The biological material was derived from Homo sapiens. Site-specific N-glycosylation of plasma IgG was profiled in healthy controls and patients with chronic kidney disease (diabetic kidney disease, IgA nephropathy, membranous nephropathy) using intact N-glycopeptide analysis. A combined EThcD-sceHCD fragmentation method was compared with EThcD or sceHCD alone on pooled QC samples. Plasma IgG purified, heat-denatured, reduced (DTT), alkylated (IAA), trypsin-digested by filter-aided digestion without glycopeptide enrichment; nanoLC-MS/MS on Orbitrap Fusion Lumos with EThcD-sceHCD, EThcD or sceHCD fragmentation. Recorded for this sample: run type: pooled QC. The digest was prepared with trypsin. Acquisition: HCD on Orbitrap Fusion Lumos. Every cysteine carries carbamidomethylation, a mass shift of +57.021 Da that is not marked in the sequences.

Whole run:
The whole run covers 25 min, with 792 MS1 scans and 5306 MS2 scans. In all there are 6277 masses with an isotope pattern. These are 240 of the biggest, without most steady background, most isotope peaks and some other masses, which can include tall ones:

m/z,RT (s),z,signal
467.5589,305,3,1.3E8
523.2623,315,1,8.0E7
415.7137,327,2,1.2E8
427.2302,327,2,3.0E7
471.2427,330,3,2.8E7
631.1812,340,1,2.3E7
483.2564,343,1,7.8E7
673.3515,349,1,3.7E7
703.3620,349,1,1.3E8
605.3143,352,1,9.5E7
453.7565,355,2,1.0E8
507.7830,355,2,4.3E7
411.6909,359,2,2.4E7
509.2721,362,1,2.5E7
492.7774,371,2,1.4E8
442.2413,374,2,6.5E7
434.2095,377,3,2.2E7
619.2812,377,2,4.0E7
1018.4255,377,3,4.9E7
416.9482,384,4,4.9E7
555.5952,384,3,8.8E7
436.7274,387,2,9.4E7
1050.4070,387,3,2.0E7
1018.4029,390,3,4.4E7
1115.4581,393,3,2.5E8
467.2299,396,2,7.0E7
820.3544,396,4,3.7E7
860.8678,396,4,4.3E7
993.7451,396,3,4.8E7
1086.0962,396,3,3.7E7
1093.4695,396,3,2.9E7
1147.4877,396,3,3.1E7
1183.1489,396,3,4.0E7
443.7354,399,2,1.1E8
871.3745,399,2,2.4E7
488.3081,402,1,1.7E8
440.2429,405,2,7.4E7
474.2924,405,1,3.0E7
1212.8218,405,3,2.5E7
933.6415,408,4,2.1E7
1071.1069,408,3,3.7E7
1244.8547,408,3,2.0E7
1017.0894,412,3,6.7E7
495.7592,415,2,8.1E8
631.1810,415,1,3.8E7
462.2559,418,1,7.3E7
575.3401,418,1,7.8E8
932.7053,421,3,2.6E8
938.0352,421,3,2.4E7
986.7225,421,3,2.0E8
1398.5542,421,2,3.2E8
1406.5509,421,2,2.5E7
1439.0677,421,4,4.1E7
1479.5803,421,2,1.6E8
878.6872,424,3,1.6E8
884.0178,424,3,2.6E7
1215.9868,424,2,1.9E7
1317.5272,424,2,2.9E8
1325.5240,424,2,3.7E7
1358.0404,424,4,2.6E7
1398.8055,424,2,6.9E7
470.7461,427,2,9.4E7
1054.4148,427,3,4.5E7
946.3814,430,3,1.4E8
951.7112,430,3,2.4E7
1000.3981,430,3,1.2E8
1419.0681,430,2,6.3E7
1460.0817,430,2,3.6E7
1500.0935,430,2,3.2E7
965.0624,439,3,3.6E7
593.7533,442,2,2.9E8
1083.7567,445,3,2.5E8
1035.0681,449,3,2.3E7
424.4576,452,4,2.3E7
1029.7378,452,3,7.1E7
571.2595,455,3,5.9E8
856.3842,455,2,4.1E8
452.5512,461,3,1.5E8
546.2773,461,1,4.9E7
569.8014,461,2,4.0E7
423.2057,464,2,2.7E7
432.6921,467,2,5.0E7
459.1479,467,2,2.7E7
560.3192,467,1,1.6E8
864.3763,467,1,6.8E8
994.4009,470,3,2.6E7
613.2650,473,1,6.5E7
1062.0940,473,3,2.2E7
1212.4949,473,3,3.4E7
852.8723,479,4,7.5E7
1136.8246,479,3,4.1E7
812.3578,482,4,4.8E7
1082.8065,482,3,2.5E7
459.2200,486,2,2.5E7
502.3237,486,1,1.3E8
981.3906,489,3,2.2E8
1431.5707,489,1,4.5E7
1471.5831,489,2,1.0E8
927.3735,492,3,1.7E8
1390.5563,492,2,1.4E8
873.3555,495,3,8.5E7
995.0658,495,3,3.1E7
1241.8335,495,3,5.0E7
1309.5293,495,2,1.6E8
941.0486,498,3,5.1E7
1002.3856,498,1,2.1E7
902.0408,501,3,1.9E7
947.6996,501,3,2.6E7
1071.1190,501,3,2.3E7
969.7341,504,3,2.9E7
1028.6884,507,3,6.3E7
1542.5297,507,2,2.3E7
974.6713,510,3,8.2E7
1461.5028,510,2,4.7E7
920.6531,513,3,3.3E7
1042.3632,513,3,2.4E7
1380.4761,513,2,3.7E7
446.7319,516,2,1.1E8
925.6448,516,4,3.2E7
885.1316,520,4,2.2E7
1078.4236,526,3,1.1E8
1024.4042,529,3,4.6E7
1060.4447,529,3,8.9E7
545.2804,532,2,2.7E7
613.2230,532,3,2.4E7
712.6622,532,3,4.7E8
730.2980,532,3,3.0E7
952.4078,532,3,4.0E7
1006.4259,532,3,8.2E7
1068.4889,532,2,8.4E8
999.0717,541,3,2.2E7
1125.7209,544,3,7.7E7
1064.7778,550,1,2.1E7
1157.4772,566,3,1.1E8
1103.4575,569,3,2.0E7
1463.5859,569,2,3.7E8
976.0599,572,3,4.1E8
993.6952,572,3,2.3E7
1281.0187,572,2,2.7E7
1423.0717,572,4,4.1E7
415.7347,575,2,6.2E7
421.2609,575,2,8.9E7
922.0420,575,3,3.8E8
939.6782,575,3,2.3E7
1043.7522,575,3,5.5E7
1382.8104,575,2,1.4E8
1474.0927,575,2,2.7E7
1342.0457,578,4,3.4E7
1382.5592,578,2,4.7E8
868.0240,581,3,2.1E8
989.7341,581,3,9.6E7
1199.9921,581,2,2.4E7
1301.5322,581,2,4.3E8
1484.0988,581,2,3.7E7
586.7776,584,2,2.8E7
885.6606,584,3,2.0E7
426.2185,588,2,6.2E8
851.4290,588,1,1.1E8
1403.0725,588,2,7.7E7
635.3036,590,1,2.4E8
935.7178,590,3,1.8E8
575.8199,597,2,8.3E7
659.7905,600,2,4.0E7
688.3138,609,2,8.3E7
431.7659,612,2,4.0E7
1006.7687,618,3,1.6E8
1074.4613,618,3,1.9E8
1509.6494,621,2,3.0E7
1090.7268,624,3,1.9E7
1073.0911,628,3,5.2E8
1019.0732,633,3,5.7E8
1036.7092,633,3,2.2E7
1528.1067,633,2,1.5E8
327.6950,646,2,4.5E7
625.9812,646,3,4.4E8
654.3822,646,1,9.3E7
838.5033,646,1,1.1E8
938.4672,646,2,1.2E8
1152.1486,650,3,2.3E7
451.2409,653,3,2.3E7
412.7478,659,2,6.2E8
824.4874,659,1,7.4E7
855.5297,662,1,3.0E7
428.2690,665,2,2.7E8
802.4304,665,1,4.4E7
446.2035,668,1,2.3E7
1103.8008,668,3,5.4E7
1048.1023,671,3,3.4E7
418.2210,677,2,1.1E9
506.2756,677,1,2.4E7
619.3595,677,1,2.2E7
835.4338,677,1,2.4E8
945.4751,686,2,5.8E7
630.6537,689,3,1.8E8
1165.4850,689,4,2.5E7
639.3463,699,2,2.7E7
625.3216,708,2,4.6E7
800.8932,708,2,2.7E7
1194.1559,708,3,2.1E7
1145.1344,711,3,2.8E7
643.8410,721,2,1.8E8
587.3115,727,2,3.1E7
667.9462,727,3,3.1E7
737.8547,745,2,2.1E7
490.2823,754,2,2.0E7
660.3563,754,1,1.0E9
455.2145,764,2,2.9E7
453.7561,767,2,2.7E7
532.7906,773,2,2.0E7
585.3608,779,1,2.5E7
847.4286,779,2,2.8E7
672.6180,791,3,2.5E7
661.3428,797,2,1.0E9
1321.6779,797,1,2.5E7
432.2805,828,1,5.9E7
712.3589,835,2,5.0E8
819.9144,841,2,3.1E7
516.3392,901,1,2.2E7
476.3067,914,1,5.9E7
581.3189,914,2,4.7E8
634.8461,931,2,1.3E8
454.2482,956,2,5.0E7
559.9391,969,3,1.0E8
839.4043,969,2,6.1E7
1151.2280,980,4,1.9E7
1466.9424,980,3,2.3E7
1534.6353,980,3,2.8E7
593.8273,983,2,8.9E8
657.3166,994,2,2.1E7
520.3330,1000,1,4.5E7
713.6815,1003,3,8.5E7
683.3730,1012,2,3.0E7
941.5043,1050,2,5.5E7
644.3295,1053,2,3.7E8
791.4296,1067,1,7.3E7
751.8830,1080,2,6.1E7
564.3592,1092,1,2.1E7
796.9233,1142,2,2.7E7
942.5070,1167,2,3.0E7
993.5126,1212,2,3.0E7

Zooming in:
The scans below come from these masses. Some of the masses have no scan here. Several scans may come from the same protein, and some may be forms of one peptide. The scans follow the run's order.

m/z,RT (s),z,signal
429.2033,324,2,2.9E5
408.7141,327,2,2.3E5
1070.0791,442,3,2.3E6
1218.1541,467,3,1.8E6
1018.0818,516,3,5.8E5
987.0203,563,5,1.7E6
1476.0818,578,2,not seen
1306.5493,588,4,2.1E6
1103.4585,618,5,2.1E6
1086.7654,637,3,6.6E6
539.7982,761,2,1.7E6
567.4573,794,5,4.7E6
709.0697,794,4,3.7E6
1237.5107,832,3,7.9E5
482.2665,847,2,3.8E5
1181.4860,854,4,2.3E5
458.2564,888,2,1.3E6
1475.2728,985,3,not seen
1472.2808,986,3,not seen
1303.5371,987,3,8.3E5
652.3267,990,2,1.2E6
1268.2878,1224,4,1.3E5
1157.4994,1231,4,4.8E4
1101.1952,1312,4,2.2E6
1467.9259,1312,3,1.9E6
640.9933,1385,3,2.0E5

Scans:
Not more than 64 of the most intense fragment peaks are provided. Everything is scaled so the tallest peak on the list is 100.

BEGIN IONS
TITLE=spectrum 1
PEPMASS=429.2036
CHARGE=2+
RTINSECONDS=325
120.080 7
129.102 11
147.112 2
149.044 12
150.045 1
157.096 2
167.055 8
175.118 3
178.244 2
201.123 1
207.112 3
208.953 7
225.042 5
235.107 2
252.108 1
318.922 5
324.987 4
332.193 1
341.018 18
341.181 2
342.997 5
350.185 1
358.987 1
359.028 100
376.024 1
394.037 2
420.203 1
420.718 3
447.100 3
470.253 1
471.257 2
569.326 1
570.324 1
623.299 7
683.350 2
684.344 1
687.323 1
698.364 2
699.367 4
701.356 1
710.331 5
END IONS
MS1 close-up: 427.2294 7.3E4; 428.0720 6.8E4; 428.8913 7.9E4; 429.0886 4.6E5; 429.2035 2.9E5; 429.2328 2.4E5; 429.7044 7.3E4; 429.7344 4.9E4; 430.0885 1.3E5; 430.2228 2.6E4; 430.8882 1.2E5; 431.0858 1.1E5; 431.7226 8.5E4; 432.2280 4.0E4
Fragment ions:
F immonium 120.080
a2 207.112
b2 235.107
precursor-18^2 420.203
y7 623.299
y8 710.331
Proposed peptides:
1. FSGSKSGTS (confidence 0.45)
Source protein: Immunoglobulin lambda variable 1-47 (IGLV1-47, P01700) (or a close relative), if the peptide is right

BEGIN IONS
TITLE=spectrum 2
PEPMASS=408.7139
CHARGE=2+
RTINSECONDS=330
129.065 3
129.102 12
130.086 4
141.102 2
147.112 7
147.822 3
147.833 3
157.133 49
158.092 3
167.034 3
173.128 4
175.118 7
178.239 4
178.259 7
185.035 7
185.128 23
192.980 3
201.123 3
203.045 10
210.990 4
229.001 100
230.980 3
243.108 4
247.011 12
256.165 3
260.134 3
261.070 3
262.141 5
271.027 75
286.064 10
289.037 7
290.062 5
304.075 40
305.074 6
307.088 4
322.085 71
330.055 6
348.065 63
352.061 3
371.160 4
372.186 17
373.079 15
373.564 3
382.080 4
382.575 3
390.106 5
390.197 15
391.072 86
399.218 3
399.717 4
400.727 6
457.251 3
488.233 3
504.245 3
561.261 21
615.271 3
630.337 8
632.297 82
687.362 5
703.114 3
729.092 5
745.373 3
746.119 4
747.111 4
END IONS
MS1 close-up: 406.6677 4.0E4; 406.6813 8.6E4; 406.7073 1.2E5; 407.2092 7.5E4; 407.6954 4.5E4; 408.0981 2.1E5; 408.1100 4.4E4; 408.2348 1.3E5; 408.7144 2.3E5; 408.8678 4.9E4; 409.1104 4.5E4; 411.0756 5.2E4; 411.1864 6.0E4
Fragment ions:
y1-18 129.102
y1-17 130.086
y1 147.112
a2 157.133
b2 185.128
internal-AGN 243.108
b3 256.165
y2 262.141
y3-18 372.186
y3 390.197
y4 504.245
y5 561.261
y6-17 615.271
y6 632.297
Proposed peptides:
1. ALAGNQDK (confidence 0.99)
Source protein: Alpha-2-macroglobulin (A2M, P01023)

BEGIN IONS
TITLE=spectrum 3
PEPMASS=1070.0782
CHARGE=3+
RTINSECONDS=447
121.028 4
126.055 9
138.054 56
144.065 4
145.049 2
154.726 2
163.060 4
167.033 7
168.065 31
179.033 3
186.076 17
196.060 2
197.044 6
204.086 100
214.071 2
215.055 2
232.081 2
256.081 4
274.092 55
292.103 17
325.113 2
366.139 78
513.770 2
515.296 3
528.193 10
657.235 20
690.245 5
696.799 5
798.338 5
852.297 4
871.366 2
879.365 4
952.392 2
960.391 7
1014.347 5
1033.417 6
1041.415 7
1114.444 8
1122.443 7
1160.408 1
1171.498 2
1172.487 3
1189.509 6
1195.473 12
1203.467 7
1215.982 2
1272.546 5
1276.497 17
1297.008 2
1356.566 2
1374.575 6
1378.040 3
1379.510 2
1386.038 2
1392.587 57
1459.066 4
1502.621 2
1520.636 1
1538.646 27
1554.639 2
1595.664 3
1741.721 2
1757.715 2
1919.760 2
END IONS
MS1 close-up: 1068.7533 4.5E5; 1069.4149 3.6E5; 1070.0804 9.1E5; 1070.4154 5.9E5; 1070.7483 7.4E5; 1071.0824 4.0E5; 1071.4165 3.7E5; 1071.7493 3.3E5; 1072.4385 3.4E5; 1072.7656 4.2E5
Fragment ions: -
Proposed peptides: no confident match

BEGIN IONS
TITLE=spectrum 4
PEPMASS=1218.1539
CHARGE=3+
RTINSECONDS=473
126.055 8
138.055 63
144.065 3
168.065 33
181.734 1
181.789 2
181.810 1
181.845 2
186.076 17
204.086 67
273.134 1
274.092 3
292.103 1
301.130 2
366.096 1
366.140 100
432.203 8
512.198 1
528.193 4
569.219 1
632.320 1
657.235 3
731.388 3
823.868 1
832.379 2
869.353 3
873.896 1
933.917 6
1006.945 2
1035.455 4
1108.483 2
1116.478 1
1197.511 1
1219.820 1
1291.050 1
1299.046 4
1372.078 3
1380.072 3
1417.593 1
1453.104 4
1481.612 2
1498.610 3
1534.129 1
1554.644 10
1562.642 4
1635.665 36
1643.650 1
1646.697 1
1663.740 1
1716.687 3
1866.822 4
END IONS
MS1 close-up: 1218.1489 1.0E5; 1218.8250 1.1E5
Fragment ions:
HexNAc fragment 138.055
HexNAc fragment 144.065
HexNAc-2H2O 168.065
HexNAc-H2O 186.076
HexNAc 204.086
a2 273.134
b2 301.130
HexHexNAc 366.140
y3 432.203
Hex2HexNAc 528.193
y5 632.320
y6 731.388
Y0^2 832.379
Y1^2 933.917
Y2^2 1035.455
b10-17 1116.478
Y4^2 1197.511
Y0 1663.740
Y1 1866.822
Proposed peptides:
1. HYTNSSQDVTVPCR, glycosylated (about 1988 Da of glycan, composition uncertain), taking the precursor as the M+1 isotope peak (confidence 0.90)
Source protein: Immunoglobulin alpha-2 heavy chain (P0DOX2) (or a close relative)

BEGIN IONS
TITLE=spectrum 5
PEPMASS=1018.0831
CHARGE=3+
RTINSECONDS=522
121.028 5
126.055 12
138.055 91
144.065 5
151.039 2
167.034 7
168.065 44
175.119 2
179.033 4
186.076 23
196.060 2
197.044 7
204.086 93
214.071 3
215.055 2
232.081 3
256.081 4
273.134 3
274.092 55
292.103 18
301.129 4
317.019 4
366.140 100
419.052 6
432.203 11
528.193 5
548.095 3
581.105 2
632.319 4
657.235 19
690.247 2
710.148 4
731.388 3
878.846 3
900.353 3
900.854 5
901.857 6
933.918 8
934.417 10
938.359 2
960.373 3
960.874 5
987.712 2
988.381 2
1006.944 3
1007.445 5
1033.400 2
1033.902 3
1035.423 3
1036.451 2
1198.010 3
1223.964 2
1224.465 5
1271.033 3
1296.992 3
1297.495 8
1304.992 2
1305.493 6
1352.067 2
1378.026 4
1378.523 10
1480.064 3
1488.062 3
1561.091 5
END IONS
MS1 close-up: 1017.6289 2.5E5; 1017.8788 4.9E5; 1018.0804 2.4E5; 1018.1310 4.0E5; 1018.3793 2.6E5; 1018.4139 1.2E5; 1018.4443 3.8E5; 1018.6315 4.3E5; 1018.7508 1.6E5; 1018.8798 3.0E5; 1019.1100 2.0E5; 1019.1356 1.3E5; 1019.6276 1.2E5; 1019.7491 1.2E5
Fragment ions: -
Proposed peptides: unidentified

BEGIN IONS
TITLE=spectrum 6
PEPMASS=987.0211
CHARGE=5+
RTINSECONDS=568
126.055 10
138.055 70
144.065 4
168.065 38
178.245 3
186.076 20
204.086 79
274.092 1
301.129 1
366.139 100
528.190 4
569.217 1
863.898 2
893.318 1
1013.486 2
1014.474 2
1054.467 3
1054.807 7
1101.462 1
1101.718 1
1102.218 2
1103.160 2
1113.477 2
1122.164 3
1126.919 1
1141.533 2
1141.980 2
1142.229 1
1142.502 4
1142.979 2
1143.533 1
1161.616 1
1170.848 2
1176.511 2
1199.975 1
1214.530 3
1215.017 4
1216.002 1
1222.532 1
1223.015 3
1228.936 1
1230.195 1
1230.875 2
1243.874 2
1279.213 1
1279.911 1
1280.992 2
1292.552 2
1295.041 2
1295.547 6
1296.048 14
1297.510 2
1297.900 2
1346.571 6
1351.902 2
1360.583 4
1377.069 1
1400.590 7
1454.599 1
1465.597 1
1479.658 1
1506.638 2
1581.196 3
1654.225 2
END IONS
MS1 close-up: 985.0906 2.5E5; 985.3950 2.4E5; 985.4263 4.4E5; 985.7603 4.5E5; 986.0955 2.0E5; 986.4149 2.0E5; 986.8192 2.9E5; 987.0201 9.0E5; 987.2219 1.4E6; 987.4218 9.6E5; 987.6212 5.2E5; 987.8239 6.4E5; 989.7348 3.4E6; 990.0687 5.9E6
Fragment ions: -
Proposed peptides: not identified

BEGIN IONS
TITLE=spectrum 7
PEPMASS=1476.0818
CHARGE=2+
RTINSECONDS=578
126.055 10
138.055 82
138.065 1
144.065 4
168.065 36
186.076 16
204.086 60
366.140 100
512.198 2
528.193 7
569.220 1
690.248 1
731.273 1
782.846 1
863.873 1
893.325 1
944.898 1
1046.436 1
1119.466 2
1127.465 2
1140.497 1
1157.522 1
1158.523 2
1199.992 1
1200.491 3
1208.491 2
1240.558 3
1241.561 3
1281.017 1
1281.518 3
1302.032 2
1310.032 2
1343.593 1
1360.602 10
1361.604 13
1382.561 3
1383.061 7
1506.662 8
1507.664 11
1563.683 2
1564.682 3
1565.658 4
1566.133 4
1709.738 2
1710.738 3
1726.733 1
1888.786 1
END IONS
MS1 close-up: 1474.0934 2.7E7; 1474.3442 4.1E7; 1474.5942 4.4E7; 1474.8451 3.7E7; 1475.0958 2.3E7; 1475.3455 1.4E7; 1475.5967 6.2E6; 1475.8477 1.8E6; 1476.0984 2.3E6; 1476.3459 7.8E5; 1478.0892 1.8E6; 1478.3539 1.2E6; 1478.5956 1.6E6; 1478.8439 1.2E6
Fragment ions: -
Proposed peptides: no reliable match

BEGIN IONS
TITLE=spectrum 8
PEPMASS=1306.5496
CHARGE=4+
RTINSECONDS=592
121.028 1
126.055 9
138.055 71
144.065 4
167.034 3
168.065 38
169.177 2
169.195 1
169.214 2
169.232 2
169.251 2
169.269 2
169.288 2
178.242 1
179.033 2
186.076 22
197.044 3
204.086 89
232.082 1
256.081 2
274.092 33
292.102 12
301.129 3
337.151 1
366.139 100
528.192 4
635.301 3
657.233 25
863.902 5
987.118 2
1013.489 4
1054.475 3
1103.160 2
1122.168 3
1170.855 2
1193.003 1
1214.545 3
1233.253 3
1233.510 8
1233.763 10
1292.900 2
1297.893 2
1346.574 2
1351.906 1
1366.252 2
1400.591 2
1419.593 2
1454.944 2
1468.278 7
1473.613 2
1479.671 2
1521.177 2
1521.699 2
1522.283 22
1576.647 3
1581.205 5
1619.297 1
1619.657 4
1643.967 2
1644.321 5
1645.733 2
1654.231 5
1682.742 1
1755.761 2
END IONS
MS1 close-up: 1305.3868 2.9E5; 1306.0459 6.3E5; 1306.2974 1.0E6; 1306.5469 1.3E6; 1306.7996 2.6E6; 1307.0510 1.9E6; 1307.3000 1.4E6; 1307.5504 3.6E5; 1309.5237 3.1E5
Fragment ions:
HexNAc fragment 138.055
HexNAc fragment 144.065
HexNAc-2H2O 168.065
HexNAc-H2O 186.076
HexNAc 204.086
NeuAc-H2O 274.092
NeuAc 292.102
b2 301.129
HexHexNAc 366.139
Hex2HexNAc 528.192
HexHexNAcNeuAc 657.233
y14^2 863.902
y17^2 1013.489
Y1^3 1054.475
Y1+Fuc^3 1103.160
Y2^3 1122.168
Y2+Fuc^3 1170.855
y10 1214.545
Y0^2 1479.671
Y1^2 1581.205
b14 1645.733
Y1+Fuc^2 1654.231
Y2^2 1682.742
Y2+Fuc^2 1755.761
Proposed peptides:
1. HYTN(+2262.81)SSQDVTVPCRVPPPPPCCHPR at M+2 (confidence 0.90)
Source protein: Immunoglobulin alpha-2 heavy chain (P0DOX2) (or a close relative)

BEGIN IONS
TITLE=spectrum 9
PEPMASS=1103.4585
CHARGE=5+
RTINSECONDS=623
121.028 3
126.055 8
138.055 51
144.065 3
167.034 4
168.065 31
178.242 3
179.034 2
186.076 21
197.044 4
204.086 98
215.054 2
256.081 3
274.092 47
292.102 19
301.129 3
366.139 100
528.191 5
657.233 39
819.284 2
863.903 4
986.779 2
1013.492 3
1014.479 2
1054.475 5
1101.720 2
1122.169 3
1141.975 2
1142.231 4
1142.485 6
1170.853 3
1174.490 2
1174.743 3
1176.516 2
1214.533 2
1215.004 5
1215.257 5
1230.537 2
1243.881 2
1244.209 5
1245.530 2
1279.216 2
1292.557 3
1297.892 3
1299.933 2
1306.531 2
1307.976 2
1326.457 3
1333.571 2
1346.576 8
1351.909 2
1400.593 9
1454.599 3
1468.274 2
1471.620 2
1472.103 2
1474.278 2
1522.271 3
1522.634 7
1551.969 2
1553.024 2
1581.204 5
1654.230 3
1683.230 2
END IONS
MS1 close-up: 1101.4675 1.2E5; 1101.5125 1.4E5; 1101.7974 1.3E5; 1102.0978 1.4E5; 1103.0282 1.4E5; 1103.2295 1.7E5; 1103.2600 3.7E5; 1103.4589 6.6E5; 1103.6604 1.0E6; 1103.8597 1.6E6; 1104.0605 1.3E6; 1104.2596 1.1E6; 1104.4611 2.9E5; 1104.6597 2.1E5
Fragment ions: -
Proposed peptides: unassigned

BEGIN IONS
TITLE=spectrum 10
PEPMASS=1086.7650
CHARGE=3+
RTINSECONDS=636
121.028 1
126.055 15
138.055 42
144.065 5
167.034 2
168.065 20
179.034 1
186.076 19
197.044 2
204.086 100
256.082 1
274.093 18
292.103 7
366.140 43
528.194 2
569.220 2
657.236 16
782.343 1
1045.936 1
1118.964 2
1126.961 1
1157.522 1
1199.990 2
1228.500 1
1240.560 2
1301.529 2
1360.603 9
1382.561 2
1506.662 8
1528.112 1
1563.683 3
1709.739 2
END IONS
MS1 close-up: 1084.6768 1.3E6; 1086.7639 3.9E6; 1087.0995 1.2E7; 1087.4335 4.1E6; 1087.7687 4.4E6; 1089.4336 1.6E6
Fragment ions: -
Proposed peptides: unassigned

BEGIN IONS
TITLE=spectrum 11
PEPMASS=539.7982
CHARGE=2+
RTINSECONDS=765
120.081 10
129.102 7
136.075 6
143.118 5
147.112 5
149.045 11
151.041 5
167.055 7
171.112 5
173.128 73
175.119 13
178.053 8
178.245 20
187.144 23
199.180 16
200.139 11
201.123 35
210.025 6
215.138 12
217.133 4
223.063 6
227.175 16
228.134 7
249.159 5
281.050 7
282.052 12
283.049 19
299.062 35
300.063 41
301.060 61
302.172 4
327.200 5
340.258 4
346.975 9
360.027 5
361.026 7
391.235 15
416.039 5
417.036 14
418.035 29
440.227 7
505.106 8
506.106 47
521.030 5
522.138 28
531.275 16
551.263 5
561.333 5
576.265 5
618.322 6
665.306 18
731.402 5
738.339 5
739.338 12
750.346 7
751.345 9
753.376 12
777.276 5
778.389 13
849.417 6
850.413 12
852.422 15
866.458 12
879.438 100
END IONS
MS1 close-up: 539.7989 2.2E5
Fragment ions: -
Proposed peptides: no reliable match

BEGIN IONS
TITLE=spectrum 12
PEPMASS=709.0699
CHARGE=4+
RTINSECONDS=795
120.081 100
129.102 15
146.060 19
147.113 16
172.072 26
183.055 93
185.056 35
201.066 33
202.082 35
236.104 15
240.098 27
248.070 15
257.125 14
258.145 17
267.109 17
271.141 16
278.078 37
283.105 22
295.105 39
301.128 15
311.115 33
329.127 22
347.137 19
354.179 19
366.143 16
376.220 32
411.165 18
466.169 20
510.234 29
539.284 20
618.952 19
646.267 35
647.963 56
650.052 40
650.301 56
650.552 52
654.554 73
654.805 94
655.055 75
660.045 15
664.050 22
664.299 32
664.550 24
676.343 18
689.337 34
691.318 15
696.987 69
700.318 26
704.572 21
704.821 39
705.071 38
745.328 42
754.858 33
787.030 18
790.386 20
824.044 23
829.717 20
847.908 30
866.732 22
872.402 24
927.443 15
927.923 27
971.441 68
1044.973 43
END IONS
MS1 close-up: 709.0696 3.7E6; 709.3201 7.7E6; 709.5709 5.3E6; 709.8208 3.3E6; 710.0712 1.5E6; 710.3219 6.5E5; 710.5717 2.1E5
Fragment ions:
F immonium 120.081
y1-18 129.102
y1 147.113
internal-GN 172.072
internal-SC 248.070
internal-QQ 257.125
y2-17 258.145
internal-HE 267.109
internal-GNV 271.141
internal-HY 301.128
b2-18 329.127
b2 347.137
y3 376.220
y4 539.284
y15^3 618.952
y16^3 647.963
y22^4 654.554
y22^4 M+1 654.805
y22^4 M+2 655.055
y5 676.343
y11^2 689.337
y17^3 696.987
precursor-18^4 704.572
precursor-17^4 704.821
precursor-17^4 M+1 705.071
b6 745.328
y12^2 754.858
y20^3 787.030
y6 790.386
y21^3 829.717
y14^2 847.908
y22^3 872.402
y7 927.443
y15^2 927.923
y16^2 971.441
y17^2 1044.973
Proposed peptides:
1. W(+31.99)QQGNVFSCSVMHEALHNHYTQK (confidence 0.90)
Source protein: Immunoglobulin gamma-1 heavy chain (P0DOX5) (or a close relative)

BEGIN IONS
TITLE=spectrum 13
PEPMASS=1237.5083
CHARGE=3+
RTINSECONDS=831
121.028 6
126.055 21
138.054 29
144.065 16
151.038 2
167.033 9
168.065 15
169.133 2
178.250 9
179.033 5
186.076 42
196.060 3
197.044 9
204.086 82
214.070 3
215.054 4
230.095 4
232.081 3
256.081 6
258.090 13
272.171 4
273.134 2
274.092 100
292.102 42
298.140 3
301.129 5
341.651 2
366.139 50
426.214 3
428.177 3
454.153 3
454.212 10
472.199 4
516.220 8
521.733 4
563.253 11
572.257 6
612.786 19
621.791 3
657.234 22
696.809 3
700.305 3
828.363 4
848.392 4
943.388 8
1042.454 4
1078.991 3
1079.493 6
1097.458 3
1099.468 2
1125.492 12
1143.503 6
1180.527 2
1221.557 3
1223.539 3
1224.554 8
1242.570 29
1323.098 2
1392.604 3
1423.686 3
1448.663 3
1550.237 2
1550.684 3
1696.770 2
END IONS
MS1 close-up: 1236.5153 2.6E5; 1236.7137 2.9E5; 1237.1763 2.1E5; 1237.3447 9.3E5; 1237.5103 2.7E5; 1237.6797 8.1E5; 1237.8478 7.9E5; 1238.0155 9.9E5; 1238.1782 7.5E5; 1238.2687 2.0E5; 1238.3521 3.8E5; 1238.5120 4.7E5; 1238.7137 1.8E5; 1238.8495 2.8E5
Fragment ions: -
Proposed peptides: no confident match

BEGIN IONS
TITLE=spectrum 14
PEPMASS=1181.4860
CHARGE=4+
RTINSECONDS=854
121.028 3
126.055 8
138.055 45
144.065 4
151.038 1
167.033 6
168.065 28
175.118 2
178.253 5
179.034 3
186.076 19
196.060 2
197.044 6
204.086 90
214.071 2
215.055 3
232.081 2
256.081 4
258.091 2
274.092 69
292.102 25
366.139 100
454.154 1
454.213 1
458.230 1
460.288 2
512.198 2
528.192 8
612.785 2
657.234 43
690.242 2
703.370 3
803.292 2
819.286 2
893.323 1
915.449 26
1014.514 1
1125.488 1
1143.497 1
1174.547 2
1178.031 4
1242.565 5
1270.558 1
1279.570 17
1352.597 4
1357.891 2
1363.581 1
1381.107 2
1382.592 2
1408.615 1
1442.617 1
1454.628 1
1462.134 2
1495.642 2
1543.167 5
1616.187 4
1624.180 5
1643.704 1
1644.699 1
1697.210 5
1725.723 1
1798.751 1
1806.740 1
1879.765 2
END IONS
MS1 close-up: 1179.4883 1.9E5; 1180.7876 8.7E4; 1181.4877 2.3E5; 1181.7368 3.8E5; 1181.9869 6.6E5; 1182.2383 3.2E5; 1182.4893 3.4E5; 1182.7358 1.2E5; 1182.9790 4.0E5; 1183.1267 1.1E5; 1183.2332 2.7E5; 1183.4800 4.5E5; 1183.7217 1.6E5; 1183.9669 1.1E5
Fragment ions:
HexNAc fragment 138.055
HexNAc fragment 144.065
HexNAc-2H2O 168.065
y1 175.118
HexNAc-H2O 186.076
HexNAc 204.086
NeuAc-H2O 274.092
NeuAc 292.102
HexHexNAc 366.139
y8^2 458.230
y4 460.288
HexHexNAcFuc 512.198
Hex2HexNAc 528.192
HexHexNAcNeuAc 657.234
y6 703.370
y8 915.449
y9 1014.514
y10 1174.547
Y0^2 1178.031
Y1^2 1279.570
Y1+Fuc^2 1352.597
Y2^2 1381.107
y12 1408.615
Y3^2 1462.134
y13 1495.642
Y4^2 1543.167
Y5^2 1624.180
Proposed peptides:
1. GLTFQQNASSM(+15.99)CVPDQDTAIR carrying about 2368 Da of N-glycan of unsettled composition (confidence 0.90)
Source protein: Immunoglobulin heavy constant mu (IGHM, P01871) (or a close relative)

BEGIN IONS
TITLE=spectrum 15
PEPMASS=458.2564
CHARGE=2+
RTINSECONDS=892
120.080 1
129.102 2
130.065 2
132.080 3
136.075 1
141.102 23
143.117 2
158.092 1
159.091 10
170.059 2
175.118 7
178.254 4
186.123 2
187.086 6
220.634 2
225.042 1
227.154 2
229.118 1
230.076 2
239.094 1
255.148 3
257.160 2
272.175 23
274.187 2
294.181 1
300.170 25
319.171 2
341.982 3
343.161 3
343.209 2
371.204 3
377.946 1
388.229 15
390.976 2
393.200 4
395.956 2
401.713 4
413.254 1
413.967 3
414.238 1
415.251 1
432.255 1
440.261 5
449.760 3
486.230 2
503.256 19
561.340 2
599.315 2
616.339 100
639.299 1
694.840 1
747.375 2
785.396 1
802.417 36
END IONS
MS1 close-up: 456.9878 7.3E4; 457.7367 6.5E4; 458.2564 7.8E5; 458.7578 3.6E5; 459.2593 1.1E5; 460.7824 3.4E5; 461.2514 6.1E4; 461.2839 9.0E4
Fragment ions:
y1-17 158.092
W immonium 159.091
y1 175.118
internal-LD 229.118
internal-DN 230.076
y2-17 257.160
a2 272.175
y2 274.187
b2 300.170
internal-LDN 343.161
y3-17 371.204
y3 388.229
y6-17^2 393.200
y6^2 401.713
b3 413.254
y4-17 486.230
y4 503.256
y5-17 599.315
y5 616.339
y6-17 785.396
y6 802.417
Proposed peptides:
1. IWLDNVR (confidence 0.99)
Source protein: CD5 antigen-like (CD5L, O43866) (or a close relative)

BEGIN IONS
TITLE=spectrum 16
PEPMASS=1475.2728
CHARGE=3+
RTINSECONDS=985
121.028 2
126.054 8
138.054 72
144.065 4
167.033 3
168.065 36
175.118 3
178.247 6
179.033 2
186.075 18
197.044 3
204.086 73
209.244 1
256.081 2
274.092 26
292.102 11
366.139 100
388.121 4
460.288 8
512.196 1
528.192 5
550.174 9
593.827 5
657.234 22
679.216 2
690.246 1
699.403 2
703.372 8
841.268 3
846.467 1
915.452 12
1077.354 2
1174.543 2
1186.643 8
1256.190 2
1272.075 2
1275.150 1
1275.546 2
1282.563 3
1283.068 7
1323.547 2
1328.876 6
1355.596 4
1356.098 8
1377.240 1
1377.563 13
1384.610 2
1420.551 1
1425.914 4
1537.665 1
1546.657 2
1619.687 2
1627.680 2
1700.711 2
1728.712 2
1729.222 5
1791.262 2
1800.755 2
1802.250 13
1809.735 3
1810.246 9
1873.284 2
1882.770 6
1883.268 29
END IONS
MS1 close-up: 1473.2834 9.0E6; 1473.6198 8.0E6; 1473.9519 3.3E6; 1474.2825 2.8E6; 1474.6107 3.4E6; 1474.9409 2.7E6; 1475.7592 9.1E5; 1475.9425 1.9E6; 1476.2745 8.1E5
Fragment ions: -
Proposed peptides: unknown

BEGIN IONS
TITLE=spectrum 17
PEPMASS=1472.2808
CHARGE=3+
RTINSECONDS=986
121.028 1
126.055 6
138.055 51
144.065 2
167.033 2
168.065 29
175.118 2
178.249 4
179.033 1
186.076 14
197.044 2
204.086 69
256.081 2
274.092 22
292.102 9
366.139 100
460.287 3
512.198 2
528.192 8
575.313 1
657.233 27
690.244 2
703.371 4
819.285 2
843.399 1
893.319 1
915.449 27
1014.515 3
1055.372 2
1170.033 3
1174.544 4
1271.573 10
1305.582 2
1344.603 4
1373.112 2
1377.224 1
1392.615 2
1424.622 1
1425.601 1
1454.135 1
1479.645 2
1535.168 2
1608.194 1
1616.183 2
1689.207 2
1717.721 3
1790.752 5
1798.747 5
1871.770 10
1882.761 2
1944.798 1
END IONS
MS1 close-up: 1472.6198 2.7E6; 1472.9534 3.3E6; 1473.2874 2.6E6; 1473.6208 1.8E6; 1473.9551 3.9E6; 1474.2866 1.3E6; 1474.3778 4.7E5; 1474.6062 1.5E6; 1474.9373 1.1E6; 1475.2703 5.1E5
Fragment ions:
HexNAc fragment 138.055
HexNAc fragment 144.065
HexNAc-2H2O 168.065
y1 175.118
HexNAc-H2O 186.076
HexNAc 204.086
NeuAc-H2O 274.092
NeuAc 292.102
HexHexNAc 366.139
y4 460.287
Hex2HexNAc 528.192
y5 575.313
HexHexNAcNeuAc 657.233
y6 703.371
b8-17 843.399
y8 915.449
y9 1014.515
Y0^2 1170.033
y10 1174.544
Y1^2 1271.573
y11 1305.582
Y2^2 1373.112
y12 1392.615
b13 1424.622
Y3^2 1454.135
y13 1479.645
Y4^2 1535.168
Y5^2 1616.183
Proposed peptides:
1. GLTFQQNASSMCVPDQDTAIR plus an N-glycan near 2076 Da; its composition is open (confidence 0.90)
Source protein: Immunoglobulin heavy constant mu (IGHM, P01871) (or a close relative)

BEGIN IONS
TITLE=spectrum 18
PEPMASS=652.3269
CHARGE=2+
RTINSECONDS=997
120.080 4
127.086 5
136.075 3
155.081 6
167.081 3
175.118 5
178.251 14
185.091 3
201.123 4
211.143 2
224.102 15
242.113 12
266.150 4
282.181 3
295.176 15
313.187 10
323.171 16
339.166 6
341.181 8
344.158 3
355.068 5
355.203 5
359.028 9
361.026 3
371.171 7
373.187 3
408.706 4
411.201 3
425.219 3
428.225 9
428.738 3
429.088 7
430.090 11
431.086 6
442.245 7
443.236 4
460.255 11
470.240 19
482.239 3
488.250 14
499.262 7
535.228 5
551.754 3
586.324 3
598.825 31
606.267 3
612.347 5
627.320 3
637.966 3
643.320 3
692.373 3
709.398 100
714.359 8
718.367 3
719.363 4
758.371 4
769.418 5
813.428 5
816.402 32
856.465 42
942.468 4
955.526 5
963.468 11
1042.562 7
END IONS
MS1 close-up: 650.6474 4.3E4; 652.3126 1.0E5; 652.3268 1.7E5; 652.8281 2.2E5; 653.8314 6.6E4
Fragment ions:
F immonium 120.080
a2 127.086
b2 155.081
y1 175.118
b3-18 224.102
b3 242.113
internal-PLA 282.181
a4 313.187
b4-18 323.171
b4 341.181
y7^2 408.706
a5 460.255
b5-18 470.240
y8^2 482.239
b5 488.250
y4 535.228
y5 606.267
precursor-18^2 643.320
b8 769.418
y7 816.402
y8 963.468
Proposed peptides:
1. GPSVFPLAP(+15.99)CSR (confidence 0.75)
Source protein: Immunoglobulin heavy constant gamma 2 (IGHG2, P01859) (or a close relative), if the peptide is right

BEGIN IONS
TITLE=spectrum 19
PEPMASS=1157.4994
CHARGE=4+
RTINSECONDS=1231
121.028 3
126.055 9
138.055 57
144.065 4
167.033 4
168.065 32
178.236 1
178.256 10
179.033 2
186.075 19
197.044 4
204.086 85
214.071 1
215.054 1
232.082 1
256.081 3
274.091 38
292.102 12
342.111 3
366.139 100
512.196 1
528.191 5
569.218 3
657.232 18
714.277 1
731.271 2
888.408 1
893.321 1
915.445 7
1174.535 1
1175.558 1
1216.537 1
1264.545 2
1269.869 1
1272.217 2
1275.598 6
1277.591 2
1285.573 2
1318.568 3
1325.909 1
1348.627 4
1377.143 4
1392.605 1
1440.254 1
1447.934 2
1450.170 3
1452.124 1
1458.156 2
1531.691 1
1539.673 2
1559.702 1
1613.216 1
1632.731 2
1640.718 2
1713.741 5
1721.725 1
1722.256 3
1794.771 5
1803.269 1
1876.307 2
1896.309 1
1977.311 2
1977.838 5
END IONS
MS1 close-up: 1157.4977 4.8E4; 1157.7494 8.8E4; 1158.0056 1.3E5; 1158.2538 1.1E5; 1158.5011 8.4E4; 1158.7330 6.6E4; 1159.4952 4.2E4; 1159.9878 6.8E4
Fragment ions: -
Proposed peptides: unidentified

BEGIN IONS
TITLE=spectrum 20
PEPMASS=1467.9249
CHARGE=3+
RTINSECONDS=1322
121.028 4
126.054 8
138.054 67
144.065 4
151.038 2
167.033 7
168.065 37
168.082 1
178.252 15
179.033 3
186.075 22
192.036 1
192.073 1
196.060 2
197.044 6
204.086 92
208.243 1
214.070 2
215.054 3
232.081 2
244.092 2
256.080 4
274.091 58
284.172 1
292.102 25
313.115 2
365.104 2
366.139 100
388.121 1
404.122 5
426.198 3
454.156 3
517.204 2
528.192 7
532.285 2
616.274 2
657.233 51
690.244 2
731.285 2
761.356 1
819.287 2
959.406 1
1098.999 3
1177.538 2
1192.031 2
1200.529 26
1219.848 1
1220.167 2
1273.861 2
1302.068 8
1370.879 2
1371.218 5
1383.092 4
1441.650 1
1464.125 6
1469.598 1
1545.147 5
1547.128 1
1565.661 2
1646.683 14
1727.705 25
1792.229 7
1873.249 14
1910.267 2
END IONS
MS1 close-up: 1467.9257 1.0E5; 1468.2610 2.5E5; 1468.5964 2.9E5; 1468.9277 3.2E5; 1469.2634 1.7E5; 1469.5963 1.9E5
Fragment ions:
HexNAc fragment 138.054
HexNAc fragment 144.065
HexNAc-2H2O 168.065
HexNAc-H2O 186.075
HexNAc 204.086
b2 244.092
NeuAc-H2O 274.091
y2 284.172
NeuAc 292.102
HexHexNAc 366.139
b3 404.122
b4 517.204
Hex2HexNAc 528.192
y4 532.285
b5 616.274
HexHexNAcNeuAc 657.233
y6 761.356
b8 959.406
Y0^2 1098.999
Y1^2 1200.529
Y2^2 1302.068
Y3^2 1383.092
Y4^2 1464.125
Y5^2 1545.147
Proposed peptides:
1. DQCIVDDITYNVN(+2204.77)DTFHK (confidence 0.90)
Source protein: Fibronectin (FN1, P02751)

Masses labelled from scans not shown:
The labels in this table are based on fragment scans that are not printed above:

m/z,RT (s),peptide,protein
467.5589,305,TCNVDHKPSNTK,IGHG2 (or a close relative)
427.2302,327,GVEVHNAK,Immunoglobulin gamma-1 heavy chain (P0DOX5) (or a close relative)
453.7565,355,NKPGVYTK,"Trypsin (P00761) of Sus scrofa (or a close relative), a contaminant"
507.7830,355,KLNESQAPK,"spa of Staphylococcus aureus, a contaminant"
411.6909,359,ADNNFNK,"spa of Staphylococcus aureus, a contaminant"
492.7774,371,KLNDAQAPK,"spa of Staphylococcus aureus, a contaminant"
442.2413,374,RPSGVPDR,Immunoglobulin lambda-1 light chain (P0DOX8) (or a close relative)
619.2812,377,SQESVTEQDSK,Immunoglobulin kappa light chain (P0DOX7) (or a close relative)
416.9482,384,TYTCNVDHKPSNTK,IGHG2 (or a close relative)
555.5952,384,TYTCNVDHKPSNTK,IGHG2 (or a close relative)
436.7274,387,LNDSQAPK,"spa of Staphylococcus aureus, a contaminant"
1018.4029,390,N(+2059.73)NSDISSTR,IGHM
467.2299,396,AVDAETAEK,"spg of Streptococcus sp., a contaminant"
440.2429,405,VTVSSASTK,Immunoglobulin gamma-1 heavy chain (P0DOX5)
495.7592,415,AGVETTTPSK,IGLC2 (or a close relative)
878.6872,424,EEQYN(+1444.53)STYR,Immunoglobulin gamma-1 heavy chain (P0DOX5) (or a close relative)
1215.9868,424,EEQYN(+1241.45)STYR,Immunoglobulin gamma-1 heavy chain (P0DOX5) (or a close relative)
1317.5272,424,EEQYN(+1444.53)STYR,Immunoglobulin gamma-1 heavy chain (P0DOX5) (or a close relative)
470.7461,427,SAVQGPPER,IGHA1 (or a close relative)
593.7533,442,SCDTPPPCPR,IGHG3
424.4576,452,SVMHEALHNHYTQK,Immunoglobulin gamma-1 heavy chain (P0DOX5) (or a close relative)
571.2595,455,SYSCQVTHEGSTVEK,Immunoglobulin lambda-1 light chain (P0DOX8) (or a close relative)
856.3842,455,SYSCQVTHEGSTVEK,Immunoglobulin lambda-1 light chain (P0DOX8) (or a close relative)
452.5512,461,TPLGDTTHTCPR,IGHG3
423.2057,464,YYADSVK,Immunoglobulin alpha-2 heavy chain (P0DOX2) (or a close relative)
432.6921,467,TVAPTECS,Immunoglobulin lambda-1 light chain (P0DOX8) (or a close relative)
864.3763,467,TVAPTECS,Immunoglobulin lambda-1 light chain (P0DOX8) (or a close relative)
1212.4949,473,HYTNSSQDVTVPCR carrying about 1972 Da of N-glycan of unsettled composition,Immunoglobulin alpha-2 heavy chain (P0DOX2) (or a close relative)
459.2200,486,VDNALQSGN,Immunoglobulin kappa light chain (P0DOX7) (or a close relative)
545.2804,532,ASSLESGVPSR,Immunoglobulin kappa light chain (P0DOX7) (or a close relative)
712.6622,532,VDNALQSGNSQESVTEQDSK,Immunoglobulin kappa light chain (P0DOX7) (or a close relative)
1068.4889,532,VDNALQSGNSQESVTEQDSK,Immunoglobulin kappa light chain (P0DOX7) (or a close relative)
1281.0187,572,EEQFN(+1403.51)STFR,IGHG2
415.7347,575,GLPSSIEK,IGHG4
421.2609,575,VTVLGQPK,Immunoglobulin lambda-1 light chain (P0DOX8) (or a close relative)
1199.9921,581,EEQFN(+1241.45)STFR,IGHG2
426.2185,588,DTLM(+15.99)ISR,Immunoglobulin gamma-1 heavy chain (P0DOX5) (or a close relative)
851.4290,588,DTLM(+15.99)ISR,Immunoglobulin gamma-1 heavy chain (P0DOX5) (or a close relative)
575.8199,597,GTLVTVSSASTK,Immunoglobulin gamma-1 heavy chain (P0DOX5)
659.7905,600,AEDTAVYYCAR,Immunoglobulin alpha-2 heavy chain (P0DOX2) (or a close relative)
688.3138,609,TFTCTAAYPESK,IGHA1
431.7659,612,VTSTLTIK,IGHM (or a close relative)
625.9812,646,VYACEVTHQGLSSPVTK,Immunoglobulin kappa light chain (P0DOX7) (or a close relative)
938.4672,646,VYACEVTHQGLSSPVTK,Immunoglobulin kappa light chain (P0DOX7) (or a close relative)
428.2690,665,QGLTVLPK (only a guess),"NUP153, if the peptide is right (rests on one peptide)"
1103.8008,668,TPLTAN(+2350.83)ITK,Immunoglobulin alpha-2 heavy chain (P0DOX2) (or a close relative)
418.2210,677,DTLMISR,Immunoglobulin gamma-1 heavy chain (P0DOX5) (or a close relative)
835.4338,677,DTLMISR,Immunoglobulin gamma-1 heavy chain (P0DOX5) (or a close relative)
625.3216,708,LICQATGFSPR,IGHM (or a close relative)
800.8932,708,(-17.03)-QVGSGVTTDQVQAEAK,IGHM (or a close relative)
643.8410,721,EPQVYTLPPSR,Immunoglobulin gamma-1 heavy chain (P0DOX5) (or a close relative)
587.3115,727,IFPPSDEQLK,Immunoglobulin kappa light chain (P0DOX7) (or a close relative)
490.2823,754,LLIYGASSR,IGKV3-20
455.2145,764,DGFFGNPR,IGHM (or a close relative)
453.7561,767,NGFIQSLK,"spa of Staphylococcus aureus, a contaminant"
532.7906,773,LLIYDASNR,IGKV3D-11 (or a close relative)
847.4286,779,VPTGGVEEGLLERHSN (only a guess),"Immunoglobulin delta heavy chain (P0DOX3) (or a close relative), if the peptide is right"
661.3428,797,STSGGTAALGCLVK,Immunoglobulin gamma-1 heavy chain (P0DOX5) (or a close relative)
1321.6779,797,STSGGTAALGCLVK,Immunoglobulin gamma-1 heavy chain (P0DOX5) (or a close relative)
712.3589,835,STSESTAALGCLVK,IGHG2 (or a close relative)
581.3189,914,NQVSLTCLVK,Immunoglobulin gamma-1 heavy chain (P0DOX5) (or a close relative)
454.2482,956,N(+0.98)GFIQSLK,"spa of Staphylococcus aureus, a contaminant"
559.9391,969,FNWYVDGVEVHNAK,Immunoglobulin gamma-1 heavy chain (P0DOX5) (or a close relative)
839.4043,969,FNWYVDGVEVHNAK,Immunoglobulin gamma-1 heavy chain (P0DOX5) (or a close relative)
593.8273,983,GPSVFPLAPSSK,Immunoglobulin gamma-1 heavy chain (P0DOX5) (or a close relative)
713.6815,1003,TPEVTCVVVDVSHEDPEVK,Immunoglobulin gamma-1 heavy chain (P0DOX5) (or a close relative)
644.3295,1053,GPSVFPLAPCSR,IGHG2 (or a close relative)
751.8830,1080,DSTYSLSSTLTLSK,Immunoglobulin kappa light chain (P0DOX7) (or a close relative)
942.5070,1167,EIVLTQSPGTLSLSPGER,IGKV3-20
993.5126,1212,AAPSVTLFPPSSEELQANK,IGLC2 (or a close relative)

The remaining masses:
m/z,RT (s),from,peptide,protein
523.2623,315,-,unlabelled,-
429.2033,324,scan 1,FSGSKSGTS (only a guess),"IGLV1-47 (or a close relative), if the peptide is right"
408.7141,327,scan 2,ALAGNQDK,A2M
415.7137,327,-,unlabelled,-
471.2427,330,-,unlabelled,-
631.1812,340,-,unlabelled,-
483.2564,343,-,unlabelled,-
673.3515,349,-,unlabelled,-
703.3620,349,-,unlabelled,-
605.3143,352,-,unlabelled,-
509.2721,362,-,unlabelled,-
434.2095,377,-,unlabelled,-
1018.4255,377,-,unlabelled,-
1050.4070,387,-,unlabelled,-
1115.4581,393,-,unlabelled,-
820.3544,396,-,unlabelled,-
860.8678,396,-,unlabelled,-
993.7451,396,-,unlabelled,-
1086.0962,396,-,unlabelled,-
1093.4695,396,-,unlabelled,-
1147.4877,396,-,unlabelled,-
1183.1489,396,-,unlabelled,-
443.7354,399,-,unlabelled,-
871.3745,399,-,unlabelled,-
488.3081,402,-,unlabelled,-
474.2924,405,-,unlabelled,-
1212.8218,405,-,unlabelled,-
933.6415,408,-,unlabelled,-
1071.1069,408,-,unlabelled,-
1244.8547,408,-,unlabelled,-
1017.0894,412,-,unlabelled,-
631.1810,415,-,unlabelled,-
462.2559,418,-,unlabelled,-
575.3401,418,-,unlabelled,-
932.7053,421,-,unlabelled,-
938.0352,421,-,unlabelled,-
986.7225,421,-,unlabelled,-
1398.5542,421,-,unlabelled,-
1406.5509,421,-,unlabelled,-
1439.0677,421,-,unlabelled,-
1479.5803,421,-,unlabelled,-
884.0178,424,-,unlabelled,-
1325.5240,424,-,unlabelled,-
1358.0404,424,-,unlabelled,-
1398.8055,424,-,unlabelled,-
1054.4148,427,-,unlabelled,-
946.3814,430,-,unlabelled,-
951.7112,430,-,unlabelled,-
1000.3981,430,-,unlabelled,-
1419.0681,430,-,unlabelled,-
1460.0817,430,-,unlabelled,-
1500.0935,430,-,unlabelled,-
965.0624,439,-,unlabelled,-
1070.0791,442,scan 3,unlabelled,-
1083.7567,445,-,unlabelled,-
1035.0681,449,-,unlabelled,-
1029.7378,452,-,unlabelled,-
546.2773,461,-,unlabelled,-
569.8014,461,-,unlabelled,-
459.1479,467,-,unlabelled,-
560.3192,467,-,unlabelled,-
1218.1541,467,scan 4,"HYTNSSQDVTVPCR plus an N-glycan near 1988 Da; its composition is open, taking the precursor as the M+1 isotope peak",Immunoglobulin alpha-2 heavy chain (P0DOX2) (or a close relative)
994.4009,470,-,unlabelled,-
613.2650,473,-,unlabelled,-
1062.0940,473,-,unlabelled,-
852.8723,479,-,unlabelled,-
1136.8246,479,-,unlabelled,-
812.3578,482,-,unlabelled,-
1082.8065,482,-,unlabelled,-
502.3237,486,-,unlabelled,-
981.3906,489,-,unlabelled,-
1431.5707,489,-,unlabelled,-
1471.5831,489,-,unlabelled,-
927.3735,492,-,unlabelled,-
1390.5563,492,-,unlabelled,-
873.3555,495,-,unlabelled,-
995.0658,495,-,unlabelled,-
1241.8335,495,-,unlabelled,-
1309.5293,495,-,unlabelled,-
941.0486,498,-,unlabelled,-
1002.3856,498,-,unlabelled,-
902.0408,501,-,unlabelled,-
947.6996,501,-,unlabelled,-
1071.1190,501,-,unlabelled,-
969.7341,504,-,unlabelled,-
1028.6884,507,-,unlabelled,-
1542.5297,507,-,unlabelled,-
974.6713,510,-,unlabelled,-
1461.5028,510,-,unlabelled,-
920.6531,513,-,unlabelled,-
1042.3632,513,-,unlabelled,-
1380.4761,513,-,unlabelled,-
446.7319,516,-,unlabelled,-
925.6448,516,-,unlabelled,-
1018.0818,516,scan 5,unlabelled,-
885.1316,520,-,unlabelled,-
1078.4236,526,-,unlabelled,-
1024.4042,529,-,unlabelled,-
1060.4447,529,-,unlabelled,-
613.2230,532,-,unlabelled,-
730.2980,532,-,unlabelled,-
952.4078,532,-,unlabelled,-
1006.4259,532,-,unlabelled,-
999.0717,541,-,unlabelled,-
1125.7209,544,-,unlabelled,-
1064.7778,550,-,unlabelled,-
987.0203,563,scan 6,unlabelled,-
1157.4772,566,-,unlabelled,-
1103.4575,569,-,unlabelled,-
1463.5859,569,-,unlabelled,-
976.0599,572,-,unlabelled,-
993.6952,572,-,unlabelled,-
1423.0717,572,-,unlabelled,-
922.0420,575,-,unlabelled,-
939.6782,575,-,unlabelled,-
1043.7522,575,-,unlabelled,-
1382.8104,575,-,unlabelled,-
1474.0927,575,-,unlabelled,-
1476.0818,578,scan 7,unlabelled,-
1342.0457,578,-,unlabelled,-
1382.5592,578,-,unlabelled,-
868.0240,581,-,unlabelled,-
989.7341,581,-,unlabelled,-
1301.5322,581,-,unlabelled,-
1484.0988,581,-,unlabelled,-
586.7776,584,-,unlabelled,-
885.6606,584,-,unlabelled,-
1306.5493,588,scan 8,HYTN(+2262.81)SSQDVTVPCRVPPPPPCCHPR at M+2,Immunoglobulin alpha-2 heavy chain (P0DOX2) (or a close relative)
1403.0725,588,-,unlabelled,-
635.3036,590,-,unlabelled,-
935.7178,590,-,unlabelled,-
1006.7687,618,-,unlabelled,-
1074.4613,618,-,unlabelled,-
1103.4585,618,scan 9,unlabelled,-
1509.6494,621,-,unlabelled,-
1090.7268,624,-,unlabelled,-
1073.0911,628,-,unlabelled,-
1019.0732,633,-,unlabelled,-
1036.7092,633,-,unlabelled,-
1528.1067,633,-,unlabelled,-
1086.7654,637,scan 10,unlabelled,-
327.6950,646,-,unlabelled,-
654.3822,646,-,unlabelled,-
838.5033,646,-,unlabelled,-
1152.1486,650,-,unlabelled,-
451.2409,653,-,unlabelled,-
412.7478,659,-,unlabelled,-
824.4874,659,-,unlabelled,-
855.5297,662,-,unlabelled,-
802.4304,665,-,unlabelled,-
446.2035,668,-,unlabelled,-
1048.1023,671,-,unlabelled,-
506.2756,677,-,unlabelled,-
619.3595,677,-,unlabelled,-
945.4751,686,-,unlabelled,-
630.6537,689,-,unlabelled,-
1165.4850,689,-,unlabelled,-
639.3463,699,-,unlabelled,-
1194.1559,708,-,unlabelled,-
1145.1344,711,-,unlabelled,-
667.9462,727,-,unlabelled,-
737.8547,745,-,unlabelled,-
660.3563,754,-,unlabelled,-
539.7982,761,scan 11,unlabelled,-
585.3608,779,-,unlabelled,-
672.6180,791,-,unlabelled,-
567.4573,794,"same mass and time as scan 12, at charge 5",W(+31.99)QQGNVFSCSVMHEALHNHYTQK,Immunoglobulin gamma-1 heavy chain (P0DOX5) (or a close relative)
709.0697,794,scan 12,W(+31.99)QQGNVFSCSVMHEALHNHYTQK,Immunoglobulin gamma-1 heavy chain (P0DOX5) (or a close relative)
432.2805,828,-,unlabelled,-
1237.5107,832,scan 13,unlabelled,-
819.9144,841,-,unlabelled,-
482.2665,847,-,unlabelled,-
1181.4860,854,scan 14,GLTFQQNASSM(+15.99)CVPDQDTAIR plus an N-glycan near 2368 Da; its composition is open,IGHM (or a close relative)
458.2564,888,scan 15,IWLDNVR,CD5L (or a close relative)
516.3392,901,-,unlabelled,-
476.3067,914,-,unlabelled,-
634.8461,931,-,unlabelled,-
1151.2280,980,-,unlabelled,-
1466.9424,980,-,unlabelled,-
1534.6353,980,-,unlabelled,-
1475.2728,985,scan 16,unlabelled,-
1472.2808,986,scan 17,"GLTFQQNASSMCVPDQDTAIR with an N-glycan of about 2076 Da, composition not settled",IGHM (or a close relative)
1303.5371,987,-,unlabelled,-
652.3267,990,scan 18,GPSVFPLAP(+15.99)CSR (uncertain),"IGHG2 (or a close relative), if the peptide is right"
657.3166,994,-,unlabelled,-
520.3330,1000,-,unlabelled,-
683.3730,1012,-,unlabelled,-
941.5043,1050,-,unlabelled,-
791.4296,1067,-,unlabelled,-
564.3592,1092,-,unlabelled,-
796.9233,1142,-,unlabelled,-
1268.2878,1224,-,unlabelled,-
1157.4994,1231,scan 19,unlabelled,-
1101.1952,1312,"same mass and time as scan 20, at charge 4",DQCIVDDITYNVN(+2204.77)DTFHK,FN1
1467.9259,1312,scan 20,DQCIVDDITYNVN(+2204.77)DTFHK,FN1
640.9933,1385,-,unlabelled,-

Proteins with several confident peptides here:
- Scans 4 and 8: 2 peptides of Immunoglobulin alpha-2 heavy chain (P0DOX2). These scans cover residues 204-228 of its 455 residues. Each could also come from a close relative.